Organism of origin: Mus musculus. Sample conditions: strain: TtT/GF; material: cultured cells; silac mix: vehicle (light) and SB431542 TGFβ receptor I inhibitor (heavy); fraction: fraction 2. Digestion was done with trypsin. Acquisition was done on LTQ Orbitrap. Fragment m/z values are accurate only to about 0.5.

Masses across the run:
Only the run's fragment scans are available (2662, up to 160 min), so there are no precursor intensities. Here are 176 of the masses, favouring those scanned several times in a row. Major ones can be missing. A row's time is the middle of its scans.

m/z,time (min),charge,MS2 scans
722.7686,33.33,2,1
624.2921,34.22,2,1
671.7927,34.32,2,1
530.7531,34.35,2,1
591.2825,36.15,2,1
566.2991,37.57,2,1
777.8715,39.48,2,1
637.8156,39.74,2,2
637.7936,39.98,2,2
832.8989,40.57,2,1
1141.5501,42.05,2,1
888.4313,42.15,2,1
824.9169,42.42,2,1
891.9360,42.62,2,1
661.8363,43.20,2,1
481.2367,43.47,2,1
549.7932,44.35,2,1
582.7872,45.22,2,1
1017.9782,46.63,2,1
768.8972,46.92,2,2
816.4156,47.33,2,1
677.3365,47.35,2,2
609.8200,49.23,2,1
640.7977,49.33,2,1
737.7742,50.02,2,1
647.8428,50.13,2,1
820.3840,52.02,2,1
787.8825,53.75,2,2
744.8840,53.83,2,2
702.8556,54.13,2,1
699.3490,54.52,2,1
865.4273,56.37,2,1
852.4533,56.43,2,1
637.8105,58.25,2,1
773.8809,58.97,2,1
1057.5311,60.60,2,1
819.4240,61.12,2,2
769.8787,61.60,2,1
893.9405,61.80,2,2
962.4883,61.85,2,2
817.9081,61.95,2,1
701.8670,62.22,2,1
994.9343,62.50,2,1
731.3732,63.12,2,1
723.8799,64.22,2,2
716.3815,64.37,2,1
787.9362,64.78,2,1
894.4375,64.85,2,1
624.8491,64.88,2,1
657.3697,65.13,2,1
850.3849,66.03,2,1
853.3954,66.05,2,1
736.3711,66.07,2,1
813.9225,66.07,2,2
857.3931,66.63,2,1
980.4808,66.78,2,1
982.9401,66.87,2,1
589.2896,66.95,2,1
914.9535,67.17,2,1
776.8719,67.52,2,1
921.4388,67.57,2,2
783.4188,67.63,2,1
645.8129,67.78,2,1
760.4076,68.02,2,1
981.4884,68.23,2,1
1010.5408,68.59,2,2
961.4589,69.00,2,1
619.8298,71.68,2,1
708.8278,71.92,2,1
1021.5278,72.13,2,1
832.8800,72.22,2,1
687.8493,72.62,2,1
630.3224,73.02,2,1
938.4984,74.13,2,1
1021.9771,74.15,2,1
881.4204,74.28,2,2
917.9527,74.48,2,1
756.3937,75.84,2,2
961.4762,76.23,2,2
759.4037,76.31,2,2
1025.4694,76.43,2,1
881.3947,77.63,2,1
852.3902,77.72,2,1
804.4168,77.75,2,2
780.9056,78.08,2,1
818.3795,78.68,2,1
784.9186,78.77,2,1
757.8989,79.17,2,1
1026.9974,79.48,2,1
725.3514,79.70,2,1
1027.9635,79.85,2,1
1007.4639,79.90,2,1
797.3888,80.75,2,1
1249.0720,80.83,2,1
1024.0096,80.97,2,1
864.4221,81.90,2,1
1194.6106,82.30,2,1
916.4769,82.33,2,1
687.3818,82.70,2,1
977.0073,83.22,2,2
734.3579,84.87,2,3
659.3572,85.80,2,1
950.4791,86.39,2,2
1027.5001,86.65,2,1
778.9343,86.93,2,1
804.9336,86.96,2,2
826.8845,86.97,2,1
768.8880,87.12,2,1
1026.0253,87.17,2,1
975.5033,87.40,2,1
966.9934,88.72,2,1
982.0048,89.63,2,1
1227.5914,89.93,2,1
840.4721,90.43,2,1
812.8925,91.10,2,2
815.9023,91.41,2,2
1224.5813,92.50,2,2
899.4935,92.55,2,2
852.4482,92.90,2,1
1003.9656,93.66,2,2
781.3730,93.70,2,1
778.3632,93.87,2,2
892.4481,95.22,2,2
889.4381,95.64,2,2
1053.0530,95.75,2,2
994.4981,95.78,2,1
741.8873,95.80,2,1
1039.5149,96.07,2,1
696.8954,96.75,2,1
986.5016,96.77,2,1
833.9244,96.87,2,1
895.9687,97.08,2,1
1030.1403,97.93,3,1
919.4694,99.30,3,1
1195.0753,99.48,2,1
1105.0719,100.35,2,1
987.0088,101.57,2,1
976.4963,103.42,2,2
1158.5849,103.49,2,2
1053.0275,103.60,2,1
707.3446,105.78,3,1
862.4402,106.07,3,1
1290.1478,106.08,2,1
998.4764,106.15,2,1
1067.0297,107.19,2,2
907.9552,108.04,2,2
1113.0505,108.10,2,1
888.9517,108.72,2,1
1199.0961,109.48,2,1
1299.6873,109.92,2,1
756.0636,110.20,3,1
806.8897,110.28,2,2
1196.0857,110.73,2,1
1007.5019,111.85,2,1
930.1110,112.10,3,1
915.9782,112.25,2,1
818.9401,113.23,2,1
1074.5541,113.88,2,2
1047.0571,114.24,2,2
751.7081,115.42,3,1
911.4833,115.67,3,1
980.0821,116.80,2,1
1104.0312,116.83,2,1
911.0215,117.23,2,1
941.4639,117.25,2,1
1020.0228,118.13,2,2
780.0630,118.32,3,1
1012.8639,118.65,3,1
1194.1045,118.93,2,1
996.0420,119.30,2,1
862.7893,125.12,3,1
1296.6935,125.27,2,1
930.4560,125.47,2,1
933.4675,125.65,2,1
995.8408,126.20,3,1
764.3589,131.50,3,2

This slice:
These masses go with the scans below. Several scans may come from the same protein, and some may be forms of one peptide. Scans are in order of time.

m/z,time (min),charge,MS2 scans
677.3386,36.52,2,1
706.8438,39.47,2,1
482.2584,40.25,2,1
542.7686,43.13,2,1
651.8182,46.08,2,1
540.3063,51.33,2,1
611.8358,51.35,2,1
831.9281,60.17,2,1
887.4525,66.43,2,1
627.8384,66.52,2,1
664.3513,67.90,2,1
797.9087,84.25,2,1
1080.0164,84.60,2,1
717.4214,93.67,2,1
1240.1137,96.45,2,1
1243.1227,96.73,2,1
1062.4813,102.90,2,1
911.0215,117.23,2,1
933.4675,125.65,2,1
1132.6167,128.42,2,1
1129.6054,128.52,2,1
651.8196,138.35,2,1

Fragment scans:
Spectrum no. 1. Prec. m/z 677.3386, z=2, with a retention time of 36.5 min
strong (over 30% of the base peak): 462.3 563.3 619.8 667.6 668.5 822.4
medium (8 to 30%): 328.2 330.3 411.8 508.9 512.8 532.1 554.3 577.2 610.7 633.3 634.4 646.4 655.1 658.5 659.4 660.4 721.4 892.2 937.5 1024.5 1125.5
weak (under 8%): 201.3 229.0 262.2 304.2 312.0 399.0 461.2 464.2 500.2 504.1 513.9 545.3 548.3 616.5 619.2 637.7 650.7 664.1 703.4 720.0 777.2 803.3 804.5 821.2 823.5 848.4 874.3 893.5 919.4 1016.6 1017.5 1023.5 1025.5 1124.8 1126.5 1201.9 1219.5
Assigned peaks: y3 462.3; y4 577.2; y5 634.4; y6 721.4; y7 822.4; y7++ 411.8; y8 937.5; y9 1024.5; y9++ 512.8; y10 1125.5; y10++ 563.3; y11++ 619.8; b2 229.0; b3 330.3; b5 532.1; b6 633.3; b8 777.2; b9 892.2; y5-H2O 616.5; y6-H2O 703.4; y7-H2O 804.5; y8-H2O 919.4; y10-H2O++ 554.3; b3-H2O 312.0; b4-H2O 399.0; b9-H2O 874.3; a2 201.3; precursor-H2O++ 668.5; y7 isotope 823.5; y9 isotope 1025.5; y10 isotope 1126.5
Sequence: DITSDTSGDFR[Label:13C(6)]K[Label:13C(6)]
Probability: 99%
Source protein: Annexin A1 (Anxa1, P10107)

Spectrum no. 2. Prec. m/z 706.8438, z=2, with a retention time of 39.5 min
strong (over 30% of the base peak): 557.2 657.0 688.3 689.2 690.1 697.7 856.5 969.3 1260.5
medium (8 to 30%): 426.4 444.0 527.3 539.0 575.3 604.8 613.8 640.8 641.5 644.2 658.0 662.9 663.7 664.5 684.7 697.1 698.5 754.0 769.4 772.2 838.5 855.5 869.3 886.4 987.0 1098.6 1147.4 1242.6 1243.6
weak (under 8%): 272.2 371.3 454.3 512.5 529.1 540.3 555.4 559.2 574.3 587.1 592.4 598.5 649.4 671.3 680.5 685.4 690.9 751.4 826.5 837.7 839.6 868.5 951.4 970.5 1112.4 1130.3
Assigned peaks: y3 426.4; y4 527.3; y5 641.5; y6 769.4; y7 856.5; y8 969.3; y9 1098.6; y10++ 613.8; y11++ 649.4; b4 444.0; b5 557.2; b6 644.2; b7 772.2; b8 886.4; b10 1147.4; b11 1260.5; y6-H2O 751.4; y7-H2O 838.5; y8-H2O 951.4; b5-H2O 539.0; b5-NH3 540.3; b8-H2O 868.5; b8-NH3 869.3; b10-NH3 1130.3; b11-H2O 1242.6; a5 529.1; precursor-H2O++ 697.7; y7-H2O isotope 839.6
Sequence: DAQELSQNTC[Carbamidomethyl]IK[Label:13C(6)]
Probability: 99%
Source protein: Nucleolar RNA helicase 2 (Ddx21, Q9JIK5)

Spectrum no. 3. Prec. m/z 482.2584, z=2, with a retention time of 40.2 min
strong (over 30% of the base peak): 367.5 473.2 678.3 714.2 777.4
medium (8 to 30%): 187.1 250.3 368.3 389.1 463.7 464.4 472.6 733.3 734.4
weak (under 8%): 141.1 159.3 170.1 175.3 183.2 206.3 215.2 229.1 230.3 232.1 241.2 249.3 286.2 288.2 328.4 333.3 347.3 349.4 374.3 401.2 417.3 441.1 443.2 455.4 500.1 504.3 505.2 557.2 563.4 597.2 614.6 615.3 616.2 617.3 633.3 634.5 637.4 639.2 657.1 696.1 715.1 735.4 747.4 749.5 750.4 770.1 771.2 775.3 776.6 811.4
Assigned peaks: y2 250.3; y3 349.4; y4 464.4; y5 563.4; y6 678.3; b2 229.1; b3 286.2; b4 401.2; b5 500.1; b6 615.3; b7 714.2; y2-H2O 232.1; b6-H2O 597.2; precursor-H2O++ 473.2; b6 isotope 616.2; b7 isotope 715.1
Sequence: VEGDVDVPK[Label:13C(6)]
Probability: 99%
Source protein: Gasdermin-A (Gsdma, Q9EST1)

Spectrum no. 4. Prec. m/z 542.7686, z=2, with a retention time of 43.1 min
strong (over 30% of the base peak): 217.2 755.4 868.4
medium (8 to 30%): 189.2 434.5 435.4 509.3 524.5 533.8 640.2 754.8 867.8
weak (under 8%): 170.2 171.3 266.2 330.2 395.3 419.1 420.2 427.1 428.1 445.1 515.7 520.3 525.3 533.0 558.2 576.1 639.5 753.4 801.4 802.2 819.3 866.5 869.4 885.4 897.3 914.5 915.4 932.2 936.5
Assigned peaks: y2 266.2; y4 509.3; y5 640.2; y6 755.4; y7 868.4; y7++ 434.5; b2 217.2; b3 330.2; b4 445.1; b5 576.1; b7 819.3; b8 932.2; b7-NH3 802.2; b8-NH3 915.4; a2 189.2; precursor-H2O++ 533.8; y7 isotope 869.4
Sequence: SEIDMNEIK[Label:13C(6)]
Probability: 99%
Source protein: Annexin A1 (Anxa1, P10107)

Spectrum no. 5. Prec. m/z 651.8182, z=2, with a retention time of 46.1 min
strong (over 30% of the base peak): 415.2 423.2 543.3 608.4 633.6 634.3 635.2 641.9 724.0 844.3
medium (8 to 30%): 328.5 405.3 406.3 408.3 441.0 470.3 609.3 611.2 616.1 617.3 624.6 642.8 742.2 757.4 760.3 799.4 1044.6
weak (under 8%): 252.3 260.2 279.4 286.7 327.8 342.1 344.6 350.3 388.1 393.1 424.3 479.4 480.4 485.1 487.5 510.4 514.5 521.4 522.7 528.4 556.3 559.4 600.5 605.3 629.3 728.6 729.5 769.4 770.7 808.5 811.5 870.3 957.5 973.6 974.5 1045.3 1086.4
Assigned peaks: y3 415.2; y4 543.3; y6 757.4; y7 844.3; y8 973.6; y9 1044.6; b7 760.3; b6-H2O 629.3; b7-H2O 742.2; b8-H2O 870.3; b9-H2O 957.5; y5++ or y2 328.5
Sequence: EEAESTLQSFR[Label:13C(6)]
Probability: 99%
Source protein: Vimentin (Vim, P20152)

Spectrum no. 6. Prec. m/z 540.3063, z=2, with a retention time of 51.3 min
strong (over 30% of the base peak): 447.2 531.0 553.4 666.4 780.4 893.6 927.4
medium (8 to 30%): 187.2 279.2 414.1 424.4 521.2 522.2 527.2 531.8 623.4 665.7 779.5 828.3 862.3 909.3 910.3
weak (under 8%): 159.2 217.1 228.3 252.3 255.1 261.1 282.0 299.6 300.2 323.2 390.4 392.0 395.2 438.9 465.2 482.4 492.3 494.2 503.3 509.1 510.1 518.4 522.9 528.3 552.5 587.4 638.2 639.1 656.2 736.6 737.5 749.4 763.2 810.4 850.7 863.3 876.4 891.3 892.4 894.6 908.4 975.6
Assigned peaks: y2 252.3; y3 323.2; y4 424.4; y5 553.4; y6 666.4; y7 780.4; y8 893.6; y8++ 447.2; b2 187.2; b3 300.2; b4 414.1; b5 527.2; b6 656.2; b8 828.3; b9 927.4; y8-NH3 876.4; b6-H2O 638.2; b8-H2O 810.4; precursor-H2O++ 531.0; b5 isotope 528.3; y8 isotope 894.6
Sequence: DALNIETAVK[Label:13C(6)]
Probability: 99%
Source protein: Annexin A2 (Anxa2, P07356)

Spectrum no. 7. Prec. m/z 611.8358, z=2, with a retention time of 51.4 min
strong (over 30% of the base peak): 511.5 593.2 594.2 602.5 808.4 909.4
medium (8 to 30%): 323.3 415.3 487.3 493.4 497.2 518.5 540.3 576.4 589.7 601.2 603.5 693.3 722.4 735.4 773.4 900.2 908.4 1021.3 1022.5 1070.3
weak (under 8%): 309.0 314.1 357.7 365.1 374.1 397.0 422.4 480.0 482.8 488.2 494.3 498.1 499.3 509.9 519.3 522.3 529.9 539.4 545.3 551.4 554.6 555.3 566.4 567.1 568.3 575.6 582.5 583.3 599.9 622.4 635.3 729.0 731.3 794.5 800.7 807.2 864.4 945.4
Assigned peaks: y3 323.3; y5 493.4; y6 622.4; y7 693.3; y8 808.4; y9 909.4; y10 1022.5; y10++ 511.5; y11++ 576.4; b3 314.1; b4 415.3; b6 601.2; b9 900.2; b11 1070.3; b4-H2O 397.0; b6-H2O 583.3; precursor-H2O++ 602.5; y5 isotope 494.3
Sequence: AEITDAEGLGLK[Label:13C(6)]
Probability: 99%
Source protein: Dynactin subunit 1 (Dctn1, O08788)

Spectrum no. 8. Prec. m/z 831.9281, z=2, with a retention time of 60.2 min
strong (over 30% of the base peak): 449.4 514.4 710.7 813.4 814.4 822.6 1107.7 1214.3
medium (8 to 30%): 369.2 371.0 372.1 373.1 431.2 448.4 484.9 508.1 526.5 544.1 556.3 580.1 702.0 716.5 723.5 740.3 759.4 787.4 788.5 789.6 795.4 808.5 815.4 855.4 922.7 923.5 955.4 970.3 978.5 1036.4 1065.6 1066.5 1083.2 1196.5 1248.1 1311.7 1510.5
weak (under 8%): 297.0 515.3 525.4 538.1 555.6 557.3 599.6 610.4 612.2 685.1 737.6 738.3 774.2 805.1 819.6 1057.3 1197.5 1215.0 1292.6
Assigned peaks: y4 449.4; y5 580.1; y7 808.5; y8 923.5; y9 1036.4; y10 1107.7; y12 1292.6; y13++ 710.7; b3 371.0; b5 556.3; b7 740.3; b8 855.4; b9 970.3; b10 1083.2; b11 1214.3; b12 1311.7; b14 1510.5; y4-H2O 431.2; b5-H2O 538.1; b6-NH3 610.4; b11-H2O 1196.5; precursor-H2O++ 822.6; b5 isotope 557.3
Sequence: LEQGQAIDDLMPAQK[Label:13C(6)]
Probability: 99%
Source protein: Creatine kinase B-type (Ckb, Q04447)

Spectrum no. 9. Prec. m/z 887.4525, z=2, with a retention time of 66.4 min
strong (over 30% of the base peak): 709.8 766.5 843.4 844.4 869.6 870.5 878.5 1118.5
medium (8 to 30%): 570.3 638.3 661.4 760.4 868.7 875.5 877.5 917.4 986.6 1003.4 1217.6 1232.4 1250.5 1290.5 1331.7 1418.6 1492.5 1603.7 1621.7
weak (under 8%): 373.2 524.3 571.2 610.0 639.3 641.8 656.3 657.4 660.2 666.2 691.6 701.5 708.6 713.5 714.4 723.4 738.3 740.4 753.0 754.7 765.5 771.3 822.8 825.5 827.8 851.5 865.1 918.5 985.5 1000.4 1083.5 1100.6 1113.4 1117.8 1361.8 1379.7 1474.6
Assigned peaks: y4 524.3; y5 661.4; y6 760.4; y7 875.5; y8 1003.4; y9 1118.5; y10 1217.6; y11 1331.7; y11++ 666.2; y12 1418.6; y12++ 709.8; y13++ 766.5; b6 656.3; b7 771.3; b10 1113.4; b11 1250.5; b12 1379.7; b13 1492.5; b14 1621.7; y8-H2O 985.5; y9-H2O 1100.6; b6-H2O 638.3; b11-H2O 1232.4; b13-H2O 1474.6; b14-H2O 1603.7; precursor-H2O++ 878.5
Sequence: ELLSNVDQDVHELEK[Label:13C(6)]
Probability: 99%
Source protein: Rho guanine nucleotide exchange factor 2 (Arhgef2, Q60875)

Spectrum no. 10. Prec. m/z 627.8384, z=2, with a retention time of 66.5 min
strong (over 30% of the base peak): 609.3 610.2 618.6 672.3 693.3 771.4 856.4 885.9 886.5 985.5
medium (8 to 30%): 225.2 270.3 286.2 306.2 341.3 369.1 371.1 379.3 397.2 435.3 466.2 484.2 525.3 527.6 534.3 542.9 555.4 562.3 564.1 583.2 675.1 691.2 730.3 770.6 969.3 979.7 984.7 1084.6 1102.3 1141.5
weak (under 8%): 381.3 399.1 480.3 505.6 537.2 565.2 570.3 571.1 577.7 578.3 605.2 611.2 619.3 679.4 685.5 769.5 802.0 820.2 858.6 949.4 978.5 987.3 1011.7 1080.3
Assigned peaks: y3 397.2; y4 525.3; y5 672.3; y6 771.4; y7 886.5; y8 985.5; y9 1084.6; y9++ 542.9; y10 1141.5; b3 270.3; b4 369.1; b5 484.2; b6 583.2; b7 730.3; b8 858.6; b9 987.3; b10 1102.3; b5-H2O 466.2; b9-H2O 969.3; a4 341.3; a6 555.4; precursor-H2O++ 618.6
Sequence: LGVVDVFQEDK[Label:13C(6)]
Probability: 99%
Source protein: Leukocyte elastase inhibitor (Serpinb9, O08797)

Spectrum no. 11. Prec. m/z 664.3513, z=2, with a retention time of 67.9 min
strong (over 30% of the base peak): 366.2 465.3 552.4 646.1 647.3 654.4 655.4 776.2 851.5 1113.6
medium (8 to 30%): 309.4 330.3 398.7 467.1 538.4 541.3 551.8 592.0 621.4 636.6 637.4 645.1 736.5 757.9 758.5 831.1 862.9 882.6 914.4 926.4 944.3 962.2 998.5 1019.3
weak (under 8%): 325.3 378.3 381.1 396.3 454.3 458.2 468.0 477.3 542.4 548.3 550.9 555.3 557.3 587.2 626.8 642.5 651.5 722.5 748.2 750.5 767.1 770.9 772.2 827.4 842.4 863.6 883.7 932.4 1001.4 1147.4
Assigned peaks: y2 309.4; y3 366.2; y4 465.3; y5 552.4; y7 736.5; y8 851.5; y9 998.5; y10 1113.6; y10++ 557.3; b3 330.3; b4 477.3; b7 776.2; b8 863.6; b9 962.2; b10 1019.3; b11 1147.4; b6-H2O 645.1; b7-H2O 758.5; b10-H2O 1001.4
Sequence: TLDFDALSVGQR[Label:13C(6)]
Probability: 99%
Source protein: Dihydropyrimidinase-like 3 (Dpysl3, E9PWE8)

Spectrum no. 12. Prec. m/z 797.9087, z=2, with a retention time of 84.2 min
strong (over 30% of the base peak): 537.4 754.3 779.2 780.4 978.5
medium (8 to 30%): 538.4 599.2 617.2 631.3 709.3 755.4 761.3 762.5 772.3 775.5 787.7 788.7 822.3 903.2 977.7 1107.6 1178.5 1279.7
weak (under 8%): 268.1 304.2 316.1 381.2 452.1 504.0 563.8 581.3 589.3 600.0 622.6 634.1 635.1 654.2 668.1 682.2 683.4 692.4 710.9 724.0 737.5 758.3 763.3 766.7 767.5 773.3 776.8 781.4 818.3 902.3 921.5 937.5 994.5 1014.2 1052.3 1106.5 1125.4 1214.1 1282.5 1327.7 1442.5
Assigned peaks: y2 268.1; y3 381.2; y5 581.3; y6 709.3; y7 822.3; y8 921.5; y9 978.5; y10 1107.6; y11 1178.5; y12 1279.7; b2 316.1; b5 617.2; b7 773.3; b12 1327.7; b13 1442.5; y12-H2O++ 631.3; b5-H2O 599.2; b10-H2O 1125.4; a5 589.3; precursor-H2O++ 788.7
Sequence: WETAEGVLQEALDK[Label:13C(6)]
Probability: 99%
Source protein: Coatomer subunit epsilon (Cope, O89079)

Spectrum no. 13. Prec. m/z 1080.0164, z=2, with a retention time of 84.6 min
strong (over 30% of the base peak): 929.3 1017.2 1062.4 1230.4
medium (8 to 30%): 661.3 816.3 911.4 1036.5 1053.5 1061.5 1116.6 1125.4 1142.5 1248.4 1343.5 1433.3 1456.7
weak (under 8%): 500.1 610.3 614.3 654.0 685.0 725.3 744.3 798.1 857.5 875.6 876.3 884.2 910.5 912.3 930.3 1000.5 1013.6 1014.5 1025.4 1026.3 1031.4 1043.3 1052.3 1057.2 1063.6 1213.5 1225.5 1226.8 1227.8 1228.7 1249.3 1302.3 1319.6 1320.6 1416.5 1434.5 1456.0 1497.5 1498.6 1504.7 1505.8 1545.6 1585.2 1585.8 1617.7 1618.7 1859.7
Assigned peaks: y4 500.1; y5 614.3; y7 857.5; y8 1017.2; y9 1116.6; y10 1230.4; y11 1343.5; y12 1456.7; y13 1585.8; b7 816.3; b8 929.3; b9 1043.3; b10 1142.5; b11 1302.3; b12 1416.5; b13 1545.6; b16 1859.7; y6-H2O 725.3; y10-NH3 1213.5; b6-H2O 685.0; b7-H2O 798.1; b8-H2O 911.4; b9-H2O 1025.4; b9-NH3 1026.3; b10-NH3 1125.4; b8 isotope 930.3
Sequence: GQC[Carbamidomethyl]DLELINVC[Carbamidomethyl]NENSLFK[Label:13C(6)]
Probability: 99%
Source protein: Clathrin heavy chain 1 (Cltc, Q68FD5)

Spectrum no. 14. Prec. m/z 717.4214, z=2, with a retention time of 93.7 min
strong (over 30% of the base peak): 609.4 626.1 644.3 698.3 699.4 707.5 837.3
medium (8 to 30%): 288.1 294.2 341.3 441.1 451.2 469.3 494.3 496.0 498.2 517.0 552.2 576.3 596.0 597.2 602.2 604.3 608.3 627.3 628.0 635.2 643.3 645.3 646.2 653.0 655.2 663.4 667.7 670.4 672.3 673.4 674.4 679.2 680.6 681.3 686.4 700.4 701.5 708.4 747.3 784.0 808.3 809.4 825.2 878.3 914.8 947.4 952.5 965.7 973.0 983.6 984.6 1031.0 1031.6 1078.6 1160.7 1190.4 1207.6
Assigned peaks: y2 294.2; y4 494.3; y5 609.4; y7 837.3; y8 965.7; y9 1078.6; y10 1207.6; y10++ 604.3; b4 469.3; b5 597.2; b4-H2O 451.2
Sequence: LLELQEVDSLLR[Label:13C(6)]
Probability: 99%
Source protein: Integrin beta-4 (Itgb4, A2A863)

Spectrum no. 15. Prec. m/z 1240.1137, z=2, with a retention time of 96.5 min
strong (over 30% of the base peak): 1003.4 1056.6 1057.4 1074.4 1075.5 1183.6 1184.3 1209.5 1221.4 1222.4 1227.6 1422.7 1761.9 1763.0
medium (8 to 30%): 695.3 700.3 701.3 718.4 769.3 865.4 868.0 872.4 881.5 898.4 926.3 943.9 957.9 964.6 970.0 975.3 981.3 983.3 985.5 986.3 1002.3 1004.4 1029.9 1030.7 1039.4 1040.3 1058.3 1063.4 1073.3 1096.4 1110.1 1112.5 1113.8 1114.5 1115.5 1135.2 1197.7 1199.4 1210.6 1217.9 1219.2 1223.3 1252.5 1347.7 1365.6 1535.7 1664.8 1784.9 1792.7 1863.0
Assigned peaks: y6 769.3; y7 898.4; y10 1252.5; y11 1365.6; y12 1422.7; y13 1535.7; y15 1792.7; y20++ 1183.6; b9 1057.4; b10 1114.5; b11 1227.6; y11-H2O 1347.7; b8-H2O 926.3; b9-H2O 1039.4; b10-H2O 1096.4; b11-H2O 1209.5; b9-H2O isotope 1040.3; b9 isotope 1058.3; b10 isotope 1115.5
Sequence: LMDLDVEQLGIPEQEYSC[Carbamidomethyl]VIK
Probability: 90%
Source protein: Proliferating cell nuclear antigen (Pcna, P17918)

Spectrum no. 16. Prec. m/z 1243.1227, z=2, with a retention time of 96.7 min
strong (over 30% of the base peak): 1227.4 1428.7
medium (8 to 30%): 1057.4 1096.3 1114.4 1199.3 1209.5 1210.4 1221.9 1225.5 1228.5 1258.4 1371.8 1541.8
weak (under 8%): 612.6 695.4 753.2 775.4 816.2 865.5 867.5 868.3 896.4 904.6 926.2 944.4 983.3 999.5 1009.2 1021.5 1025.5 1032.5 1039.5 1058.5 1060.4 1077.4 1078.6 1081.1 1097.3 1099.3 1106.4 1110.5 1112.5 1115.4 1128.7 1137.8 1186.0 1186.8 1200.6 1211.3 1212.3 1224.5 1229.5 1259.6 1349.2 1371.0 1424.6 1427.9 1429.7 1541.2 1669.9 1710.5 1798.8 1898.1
Relative to scan 15, the neutral mass is about 6.02 Da heavier. Recurring here: that scan's b9, b10 and b11. Moved by the same mass: scan 15's y6 to 775.4, y10 to 1258.4, y11 to 1371.8, y12 to 1428.7, y13 to 1541.8.
Assigned peaks: y6 775.4; y8 1032.5; y10 1258.4; y11 1371.8; y12 1428.7; y13 1541.8; y14 1669.9; y15 1798.8; y20++ 1186.8; b7 816.2; b8 944.4; b9 1057.4; b10 1114.4; b11 1227.4; b8-H2O 926.2; b9-H2O 1039.5; b10-H2O 1096.3; b11-H2O 1209.5; b9 isotope 1058.5; b10-H2O isotope 1097.3; b10 isotope 1115.4; b11-H2O isotope 1210.4; b11 isotope 1228.5; y10 isotope 1259.6; y12 isotope 1429.7
Sequence: LMDLDVEQLGIPEQEYSC[Carbamidomethyl]VIK[Label:13C(6)]
Probability: 99%
Source protein: Proliferating cell nuclear antigen (Pcna, P17918)

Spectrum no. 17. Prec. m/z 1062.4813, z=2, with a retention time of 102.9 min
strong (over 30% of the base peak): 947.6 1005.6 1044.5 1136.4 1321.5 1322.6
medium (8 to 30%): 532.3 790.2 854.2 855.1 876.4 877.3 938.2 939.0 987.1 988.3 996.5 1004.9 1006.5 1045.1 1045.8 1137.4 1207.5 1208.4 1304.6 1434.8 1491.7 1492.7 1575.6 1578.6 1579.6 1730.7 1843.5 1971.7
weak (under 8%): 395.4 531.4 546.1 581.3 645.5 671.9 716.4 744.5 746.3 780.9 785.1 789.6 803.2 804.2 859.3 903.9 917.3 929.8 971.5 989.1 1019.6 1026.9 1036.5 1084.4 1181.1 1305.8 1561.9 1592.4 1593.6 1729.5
Assigned peaks: y4 532.3; y6 716.4; y7 876.4; y8 1005.6; y9 1136.4; y10 1207.5; y11 1321.5; y12 1434.8; y13 1491.7; y13++ 746.3; y14 1578.6; y14++ 790.2; y15++ 854.2; y16++ 947.6; y17++ 1004.9; b4 546.1; b7 803.2; b8 917.3; b9 988.3; b14 1592.4; b15 1729.5; b17 1971.7; y7-NH3 859.3; y11-NH3 1304.6; y14-H2O++ 780.9; b7-H2O 785.1; b14-NH3 1575.6; y7 isotope 877.3; b9 isotope 989.1; y8 isotope 1006.5; y9 isotope 1137.4; y10 isotope 1208.4; y11-NH3 isotope 1305.8; y11 isotope 1322.6; y13 isotope 1492.7; y14 isotope 1579.6
Sequence: DDWESGLNAMEC[Carbamidomethyl]ALHLEK[Label:13C(6)]
Probability: 99%
Source protein: Ferritin heavy chain (Fth1, P09528)

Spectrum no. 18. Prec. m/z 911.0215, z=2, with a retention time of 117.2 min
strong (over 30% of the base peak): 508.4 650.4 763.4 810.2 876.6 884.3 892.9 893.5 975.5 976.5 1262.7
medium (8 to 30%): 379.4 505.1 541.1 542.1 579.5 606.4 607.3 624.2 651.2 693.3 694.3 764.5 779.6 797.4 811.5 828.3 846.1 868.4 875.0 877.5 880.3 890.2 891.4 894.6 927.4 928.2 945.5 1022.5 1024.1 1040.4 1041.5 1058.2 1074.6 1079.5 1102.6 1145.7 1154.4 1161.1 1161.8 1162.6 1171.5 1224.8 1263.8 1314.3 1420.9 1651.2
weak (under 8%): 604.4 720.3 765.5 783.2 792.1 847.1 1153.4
Assigned peaks: y4 579.5; y5 650.4; y6 763.4; y7 876.6; y10 1262.7; b8 945.5; b10 1171.5; b5-H2O 541.1; b8-H2O 927.4; b5-H2O isotope 542.1; y5 isotope 651.2; y6 isotope 764.5; y7 isotope 877.5; y10 isotope 1263.8
Sequence: QSLETIC[Carbamidomethyl]LLLAYKIR
Probability: 90%
Source protein: Serine/threonine-protein phosphatase PP1-alpha catalytic subunit (Ppp1ca, P62137)

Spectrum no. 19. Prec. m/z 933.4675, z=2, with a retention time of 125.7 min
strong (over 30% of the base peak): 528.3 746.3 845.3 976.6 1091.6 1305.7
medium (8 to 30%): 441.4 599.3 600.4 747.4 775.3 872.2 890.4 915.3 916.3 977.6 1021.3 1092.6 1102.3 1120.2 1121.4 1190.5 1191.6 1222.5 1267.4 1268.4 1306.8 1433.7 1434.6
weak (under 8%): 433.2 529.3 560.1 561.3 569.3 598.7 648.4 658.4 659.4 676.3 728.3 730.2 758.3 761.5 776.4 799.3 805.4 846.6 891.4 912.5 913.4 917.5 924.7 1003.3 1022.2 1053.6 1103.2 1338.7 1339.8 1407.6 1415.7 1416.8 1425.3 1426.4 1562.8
Assigned peaks: y3 441.4; y4 528.3; y5 599.3; y6 746.3; y7 845.3; y8 976.6; y9 1091.6; y10 1190.5; y11 1305.7; y12 1433.7; y13 1562.8; b4 433.2; b5 561.3; b6 676.3; b7 775.3; b8 890.4; b9 1021.3; b10 1120.2; b11 1267.4; b12 1338.7; y6-H2O 728.3; y12-H2O 1415.7; b6-H2O 658.4; b7-NH3 758.3; b8-H2O 872.2; b9-H2O 1003.3; b10-H2O 1102.3; b13-H2O 1407.6; a6 648.4; y4 isotope 529.3; y5 isotope 600.4; b7 isotope 776.4; b8 isotope 891.4; y8 isotope 977.6; b9 isotope 1022.2; y9 isotope 1092.6; b10-H2O isotope 1103.2; b10 isotope 1121.4; y10 isotope 1191.6; b11 isotope 1268.4; y11 isotope 1306.8; b12 isotope 1339.8
Sequence: FGVEQDVDMVFASFIR[Label:13C(6)]
Probability: 99%
Source protein: Pyruvate kinase PKM (Pkm, P52480)

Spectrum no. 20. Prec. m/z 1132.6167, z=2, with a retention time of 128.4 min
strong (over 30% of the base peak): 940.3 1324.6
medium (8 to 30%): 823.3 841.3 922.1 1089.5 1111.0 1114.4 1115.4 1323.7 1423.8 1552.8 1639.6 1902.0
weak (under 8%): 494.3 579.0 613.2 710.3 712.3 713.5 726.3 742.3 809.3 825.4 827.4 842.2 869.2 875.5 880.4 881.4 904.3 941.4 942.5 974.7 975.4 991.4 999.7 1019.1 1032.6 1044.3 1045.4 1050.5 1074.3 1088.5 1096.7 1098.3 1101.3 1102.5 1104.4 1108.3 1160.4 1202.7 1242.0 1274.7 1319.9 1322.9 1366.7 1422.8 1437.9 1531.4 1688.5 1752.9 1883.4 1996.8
Assigned peaks: y7 880.4; y9 1098.3; y11 1324.6; y12 1423.8; y13 1552.8; y14 1639.6; y15 1752.9; b8 841.3; b9 940.3; b17 1902.0; b5-H2O 494.3; b8-H2O 823.3; b9-H2O 922.1; b13-H2O 1366.7; b18-H2O 1996.8; b8 isotope 842.2; y7 isotope 881.4; b9 isotope 941.4
Sequence: ALVDILSEVPESMFQEILPK[Label:13C(6)]
Probability: 99%
Source protein: Myb-binding protein 1A (Mybbp1a, Q7TPV4)

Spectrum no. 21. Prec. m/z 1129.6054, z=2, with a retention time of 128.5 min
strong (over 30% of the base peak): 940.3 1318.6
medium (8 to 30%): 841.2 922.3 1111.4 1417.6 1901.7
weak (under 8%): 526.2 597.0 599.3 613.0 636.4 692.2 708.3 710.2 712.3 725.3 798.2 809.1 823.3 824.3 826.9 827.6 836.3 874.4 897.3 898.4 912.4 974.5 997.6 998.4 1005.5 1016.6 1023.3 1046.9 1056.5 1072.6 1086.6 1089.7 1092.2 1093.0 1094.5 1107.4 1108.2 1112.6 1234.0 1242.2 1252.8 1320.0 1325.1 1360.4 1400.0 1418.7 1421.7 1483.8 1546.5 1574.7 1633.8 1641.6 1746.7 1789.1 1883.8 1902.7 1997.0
Relative to scan 20, this peptide measures about 6.02 Da lighter. Shared peaks include that scan's b8, b9 and b17. Moved by the same mass: scan 20's y7 to 874.4, y11 to 1318.6, y12 to 1417.6, y13 to 1546.5, y14 to 1633.8.
Assigned peaks: y5 599.3; y7 874.4; y8 1005.5; y11 1318.6; y12 1417.6; y13 1546.5; y14 1633.8; y15 1746.7; b7 712.3; b8 841.2; b9 940.3; b17 1901.7; y6-NH3 710.2; b8-H2O 823.3; b9-H2O 922.3; b18-H2O 1997.0; b8-H2O isotope 824.3; y12 isotope 1418.7; b17 isotope 1902.7
Sequence: ALVDILSEVPESMFQEILPK
Probability: 99%
Source protein: Myb-binding protein 1A (Mybbp1a, Q7TPV4)

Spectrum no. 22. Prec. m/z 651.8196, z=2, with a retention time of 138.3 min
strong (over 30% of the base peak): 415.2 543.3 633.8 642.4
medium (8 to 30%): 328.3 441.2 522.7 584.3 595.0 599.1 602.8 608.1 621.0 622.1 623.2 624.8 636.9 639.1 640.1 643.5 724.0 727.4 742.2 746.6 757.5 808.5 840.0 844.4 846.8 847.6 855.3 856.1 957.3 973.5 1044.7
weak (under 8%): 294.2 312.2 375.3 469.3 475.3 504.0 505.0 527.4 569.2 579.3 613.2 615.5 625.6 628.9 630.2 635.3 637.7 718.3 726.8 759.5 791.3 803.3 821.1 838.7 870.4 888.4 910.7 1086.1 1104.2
Same precursor as scan 5, but 92 min later. The peaks in common include that scan's y3, y4, y6, y7, y8 and y9.
Assigned peaks: y2 328.3; y3 415.2; y4 543.3; y6 757.5; y7 844.4; y8 973.5; y9 1044.7; y9++ 522.7; b8 888.4; b3-H2O 312.2; b4-H2O 441.2; b8-H2O 870.4; b9-H2O 957.3; precursor-H2O++ 642.4
Sequence: EEAESTLQSFR[Label:13C(6)]
Probability: 99%
Source protein: Vimentin (Vim, P20152)

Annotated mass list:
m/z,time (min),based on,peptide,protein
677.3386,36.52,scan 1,DITSDTSGDFR[Label:13C(6)]K[Label:13C(6)],Anxa1
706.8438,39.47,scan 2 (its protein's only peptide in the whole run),DAQELSQNTC[Carbamidomethyl]IK[Label:13C(6)],Ddx21 (rests on one peptide)
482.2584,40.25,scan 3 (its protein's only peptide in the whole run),VEGDVDVPK[Label:13C(6)],Gsdma (rests on one peptide)
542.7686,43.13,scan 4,SEIDMNEIK[Label:13C(6)],Anxa1
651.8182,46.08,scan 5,EEAESTLQSFR[Label:13C(6)],Vim
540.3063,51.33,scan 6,DALNIETAVK[Label:13C(6)],Anxa2
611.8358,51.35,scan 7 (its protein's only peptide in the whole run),AEITDAEGLGLK[Label:13C(6)],Dctn1 (rests on one peptide)
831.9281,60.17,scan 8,LEQGQAIDDLMPAQK[Label:13C(6)],Ckb
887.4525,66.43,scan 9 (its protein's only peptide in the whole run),ELLSNVDQDVHELEK[Label:13C(6)],Arhgef2 (rests on one peptide)
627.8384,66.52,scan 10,LGVVDVFQEDK[Label:13C(6)],Serpinb9
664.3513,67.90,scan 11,TLDFDALSVGQR[Label:13C(6)],Dpysl3
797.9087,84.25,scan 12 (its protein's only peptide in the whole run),WETAEGVLQEALDK[Label:13C(6)],Cope (rests on one peptide)
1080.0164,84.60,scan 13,GQC[Carbamidomethyl]DLELINVC[Carbamidomethyl]NENSLFK[Label:13C(6)],Cltc
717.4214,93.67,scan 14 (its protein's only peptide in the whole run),LLELQEVDSLLR[Label:13C(6)],Itgb4 (rests on one peptide)
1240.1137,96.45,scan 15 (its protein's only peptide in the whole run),LMDLDVEQLGIPEQEYSC[Carbamidomethyl]VIK,Pcna (rests on one peptide)
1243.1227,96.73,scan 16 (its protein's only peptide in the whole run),LMDLDVEQLGIPEQEYSC[Carbamidomethyl]VIK[Label:13C(6)],Pcna (rests on one peptide)
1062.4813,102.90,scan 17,DDWESGLNAMEC[Carbamidomethyl]ALHLEK[Label:13C(6)],Fth1
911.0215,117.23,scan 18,QSLETIC[Carbamidomethyl]LLLAYKIR,Ppp1ca
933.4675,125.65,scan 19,FGVEQDVDMVFASFIR[Label:13C(6)],Pkm
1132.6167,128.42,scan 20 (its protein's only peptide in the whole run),ALVDILSEVPESMFQEILPK[Label:13C(6)],Mybbp1a (rests on one peptide)
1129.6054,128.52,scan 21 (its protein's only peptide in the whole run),ALVDILSEVPESMFQEILPK,Mybbp1a (rests on one peptide)
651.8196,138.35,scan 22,EEAESTLQSFR[Label:13C(6)],Vim

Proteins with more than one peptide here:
- Scans 1 and 4: 2 peptides of Annexin A1 (Anxa1, P10107). These scans cover residues 167-178 and 304-312 of its 346 residues.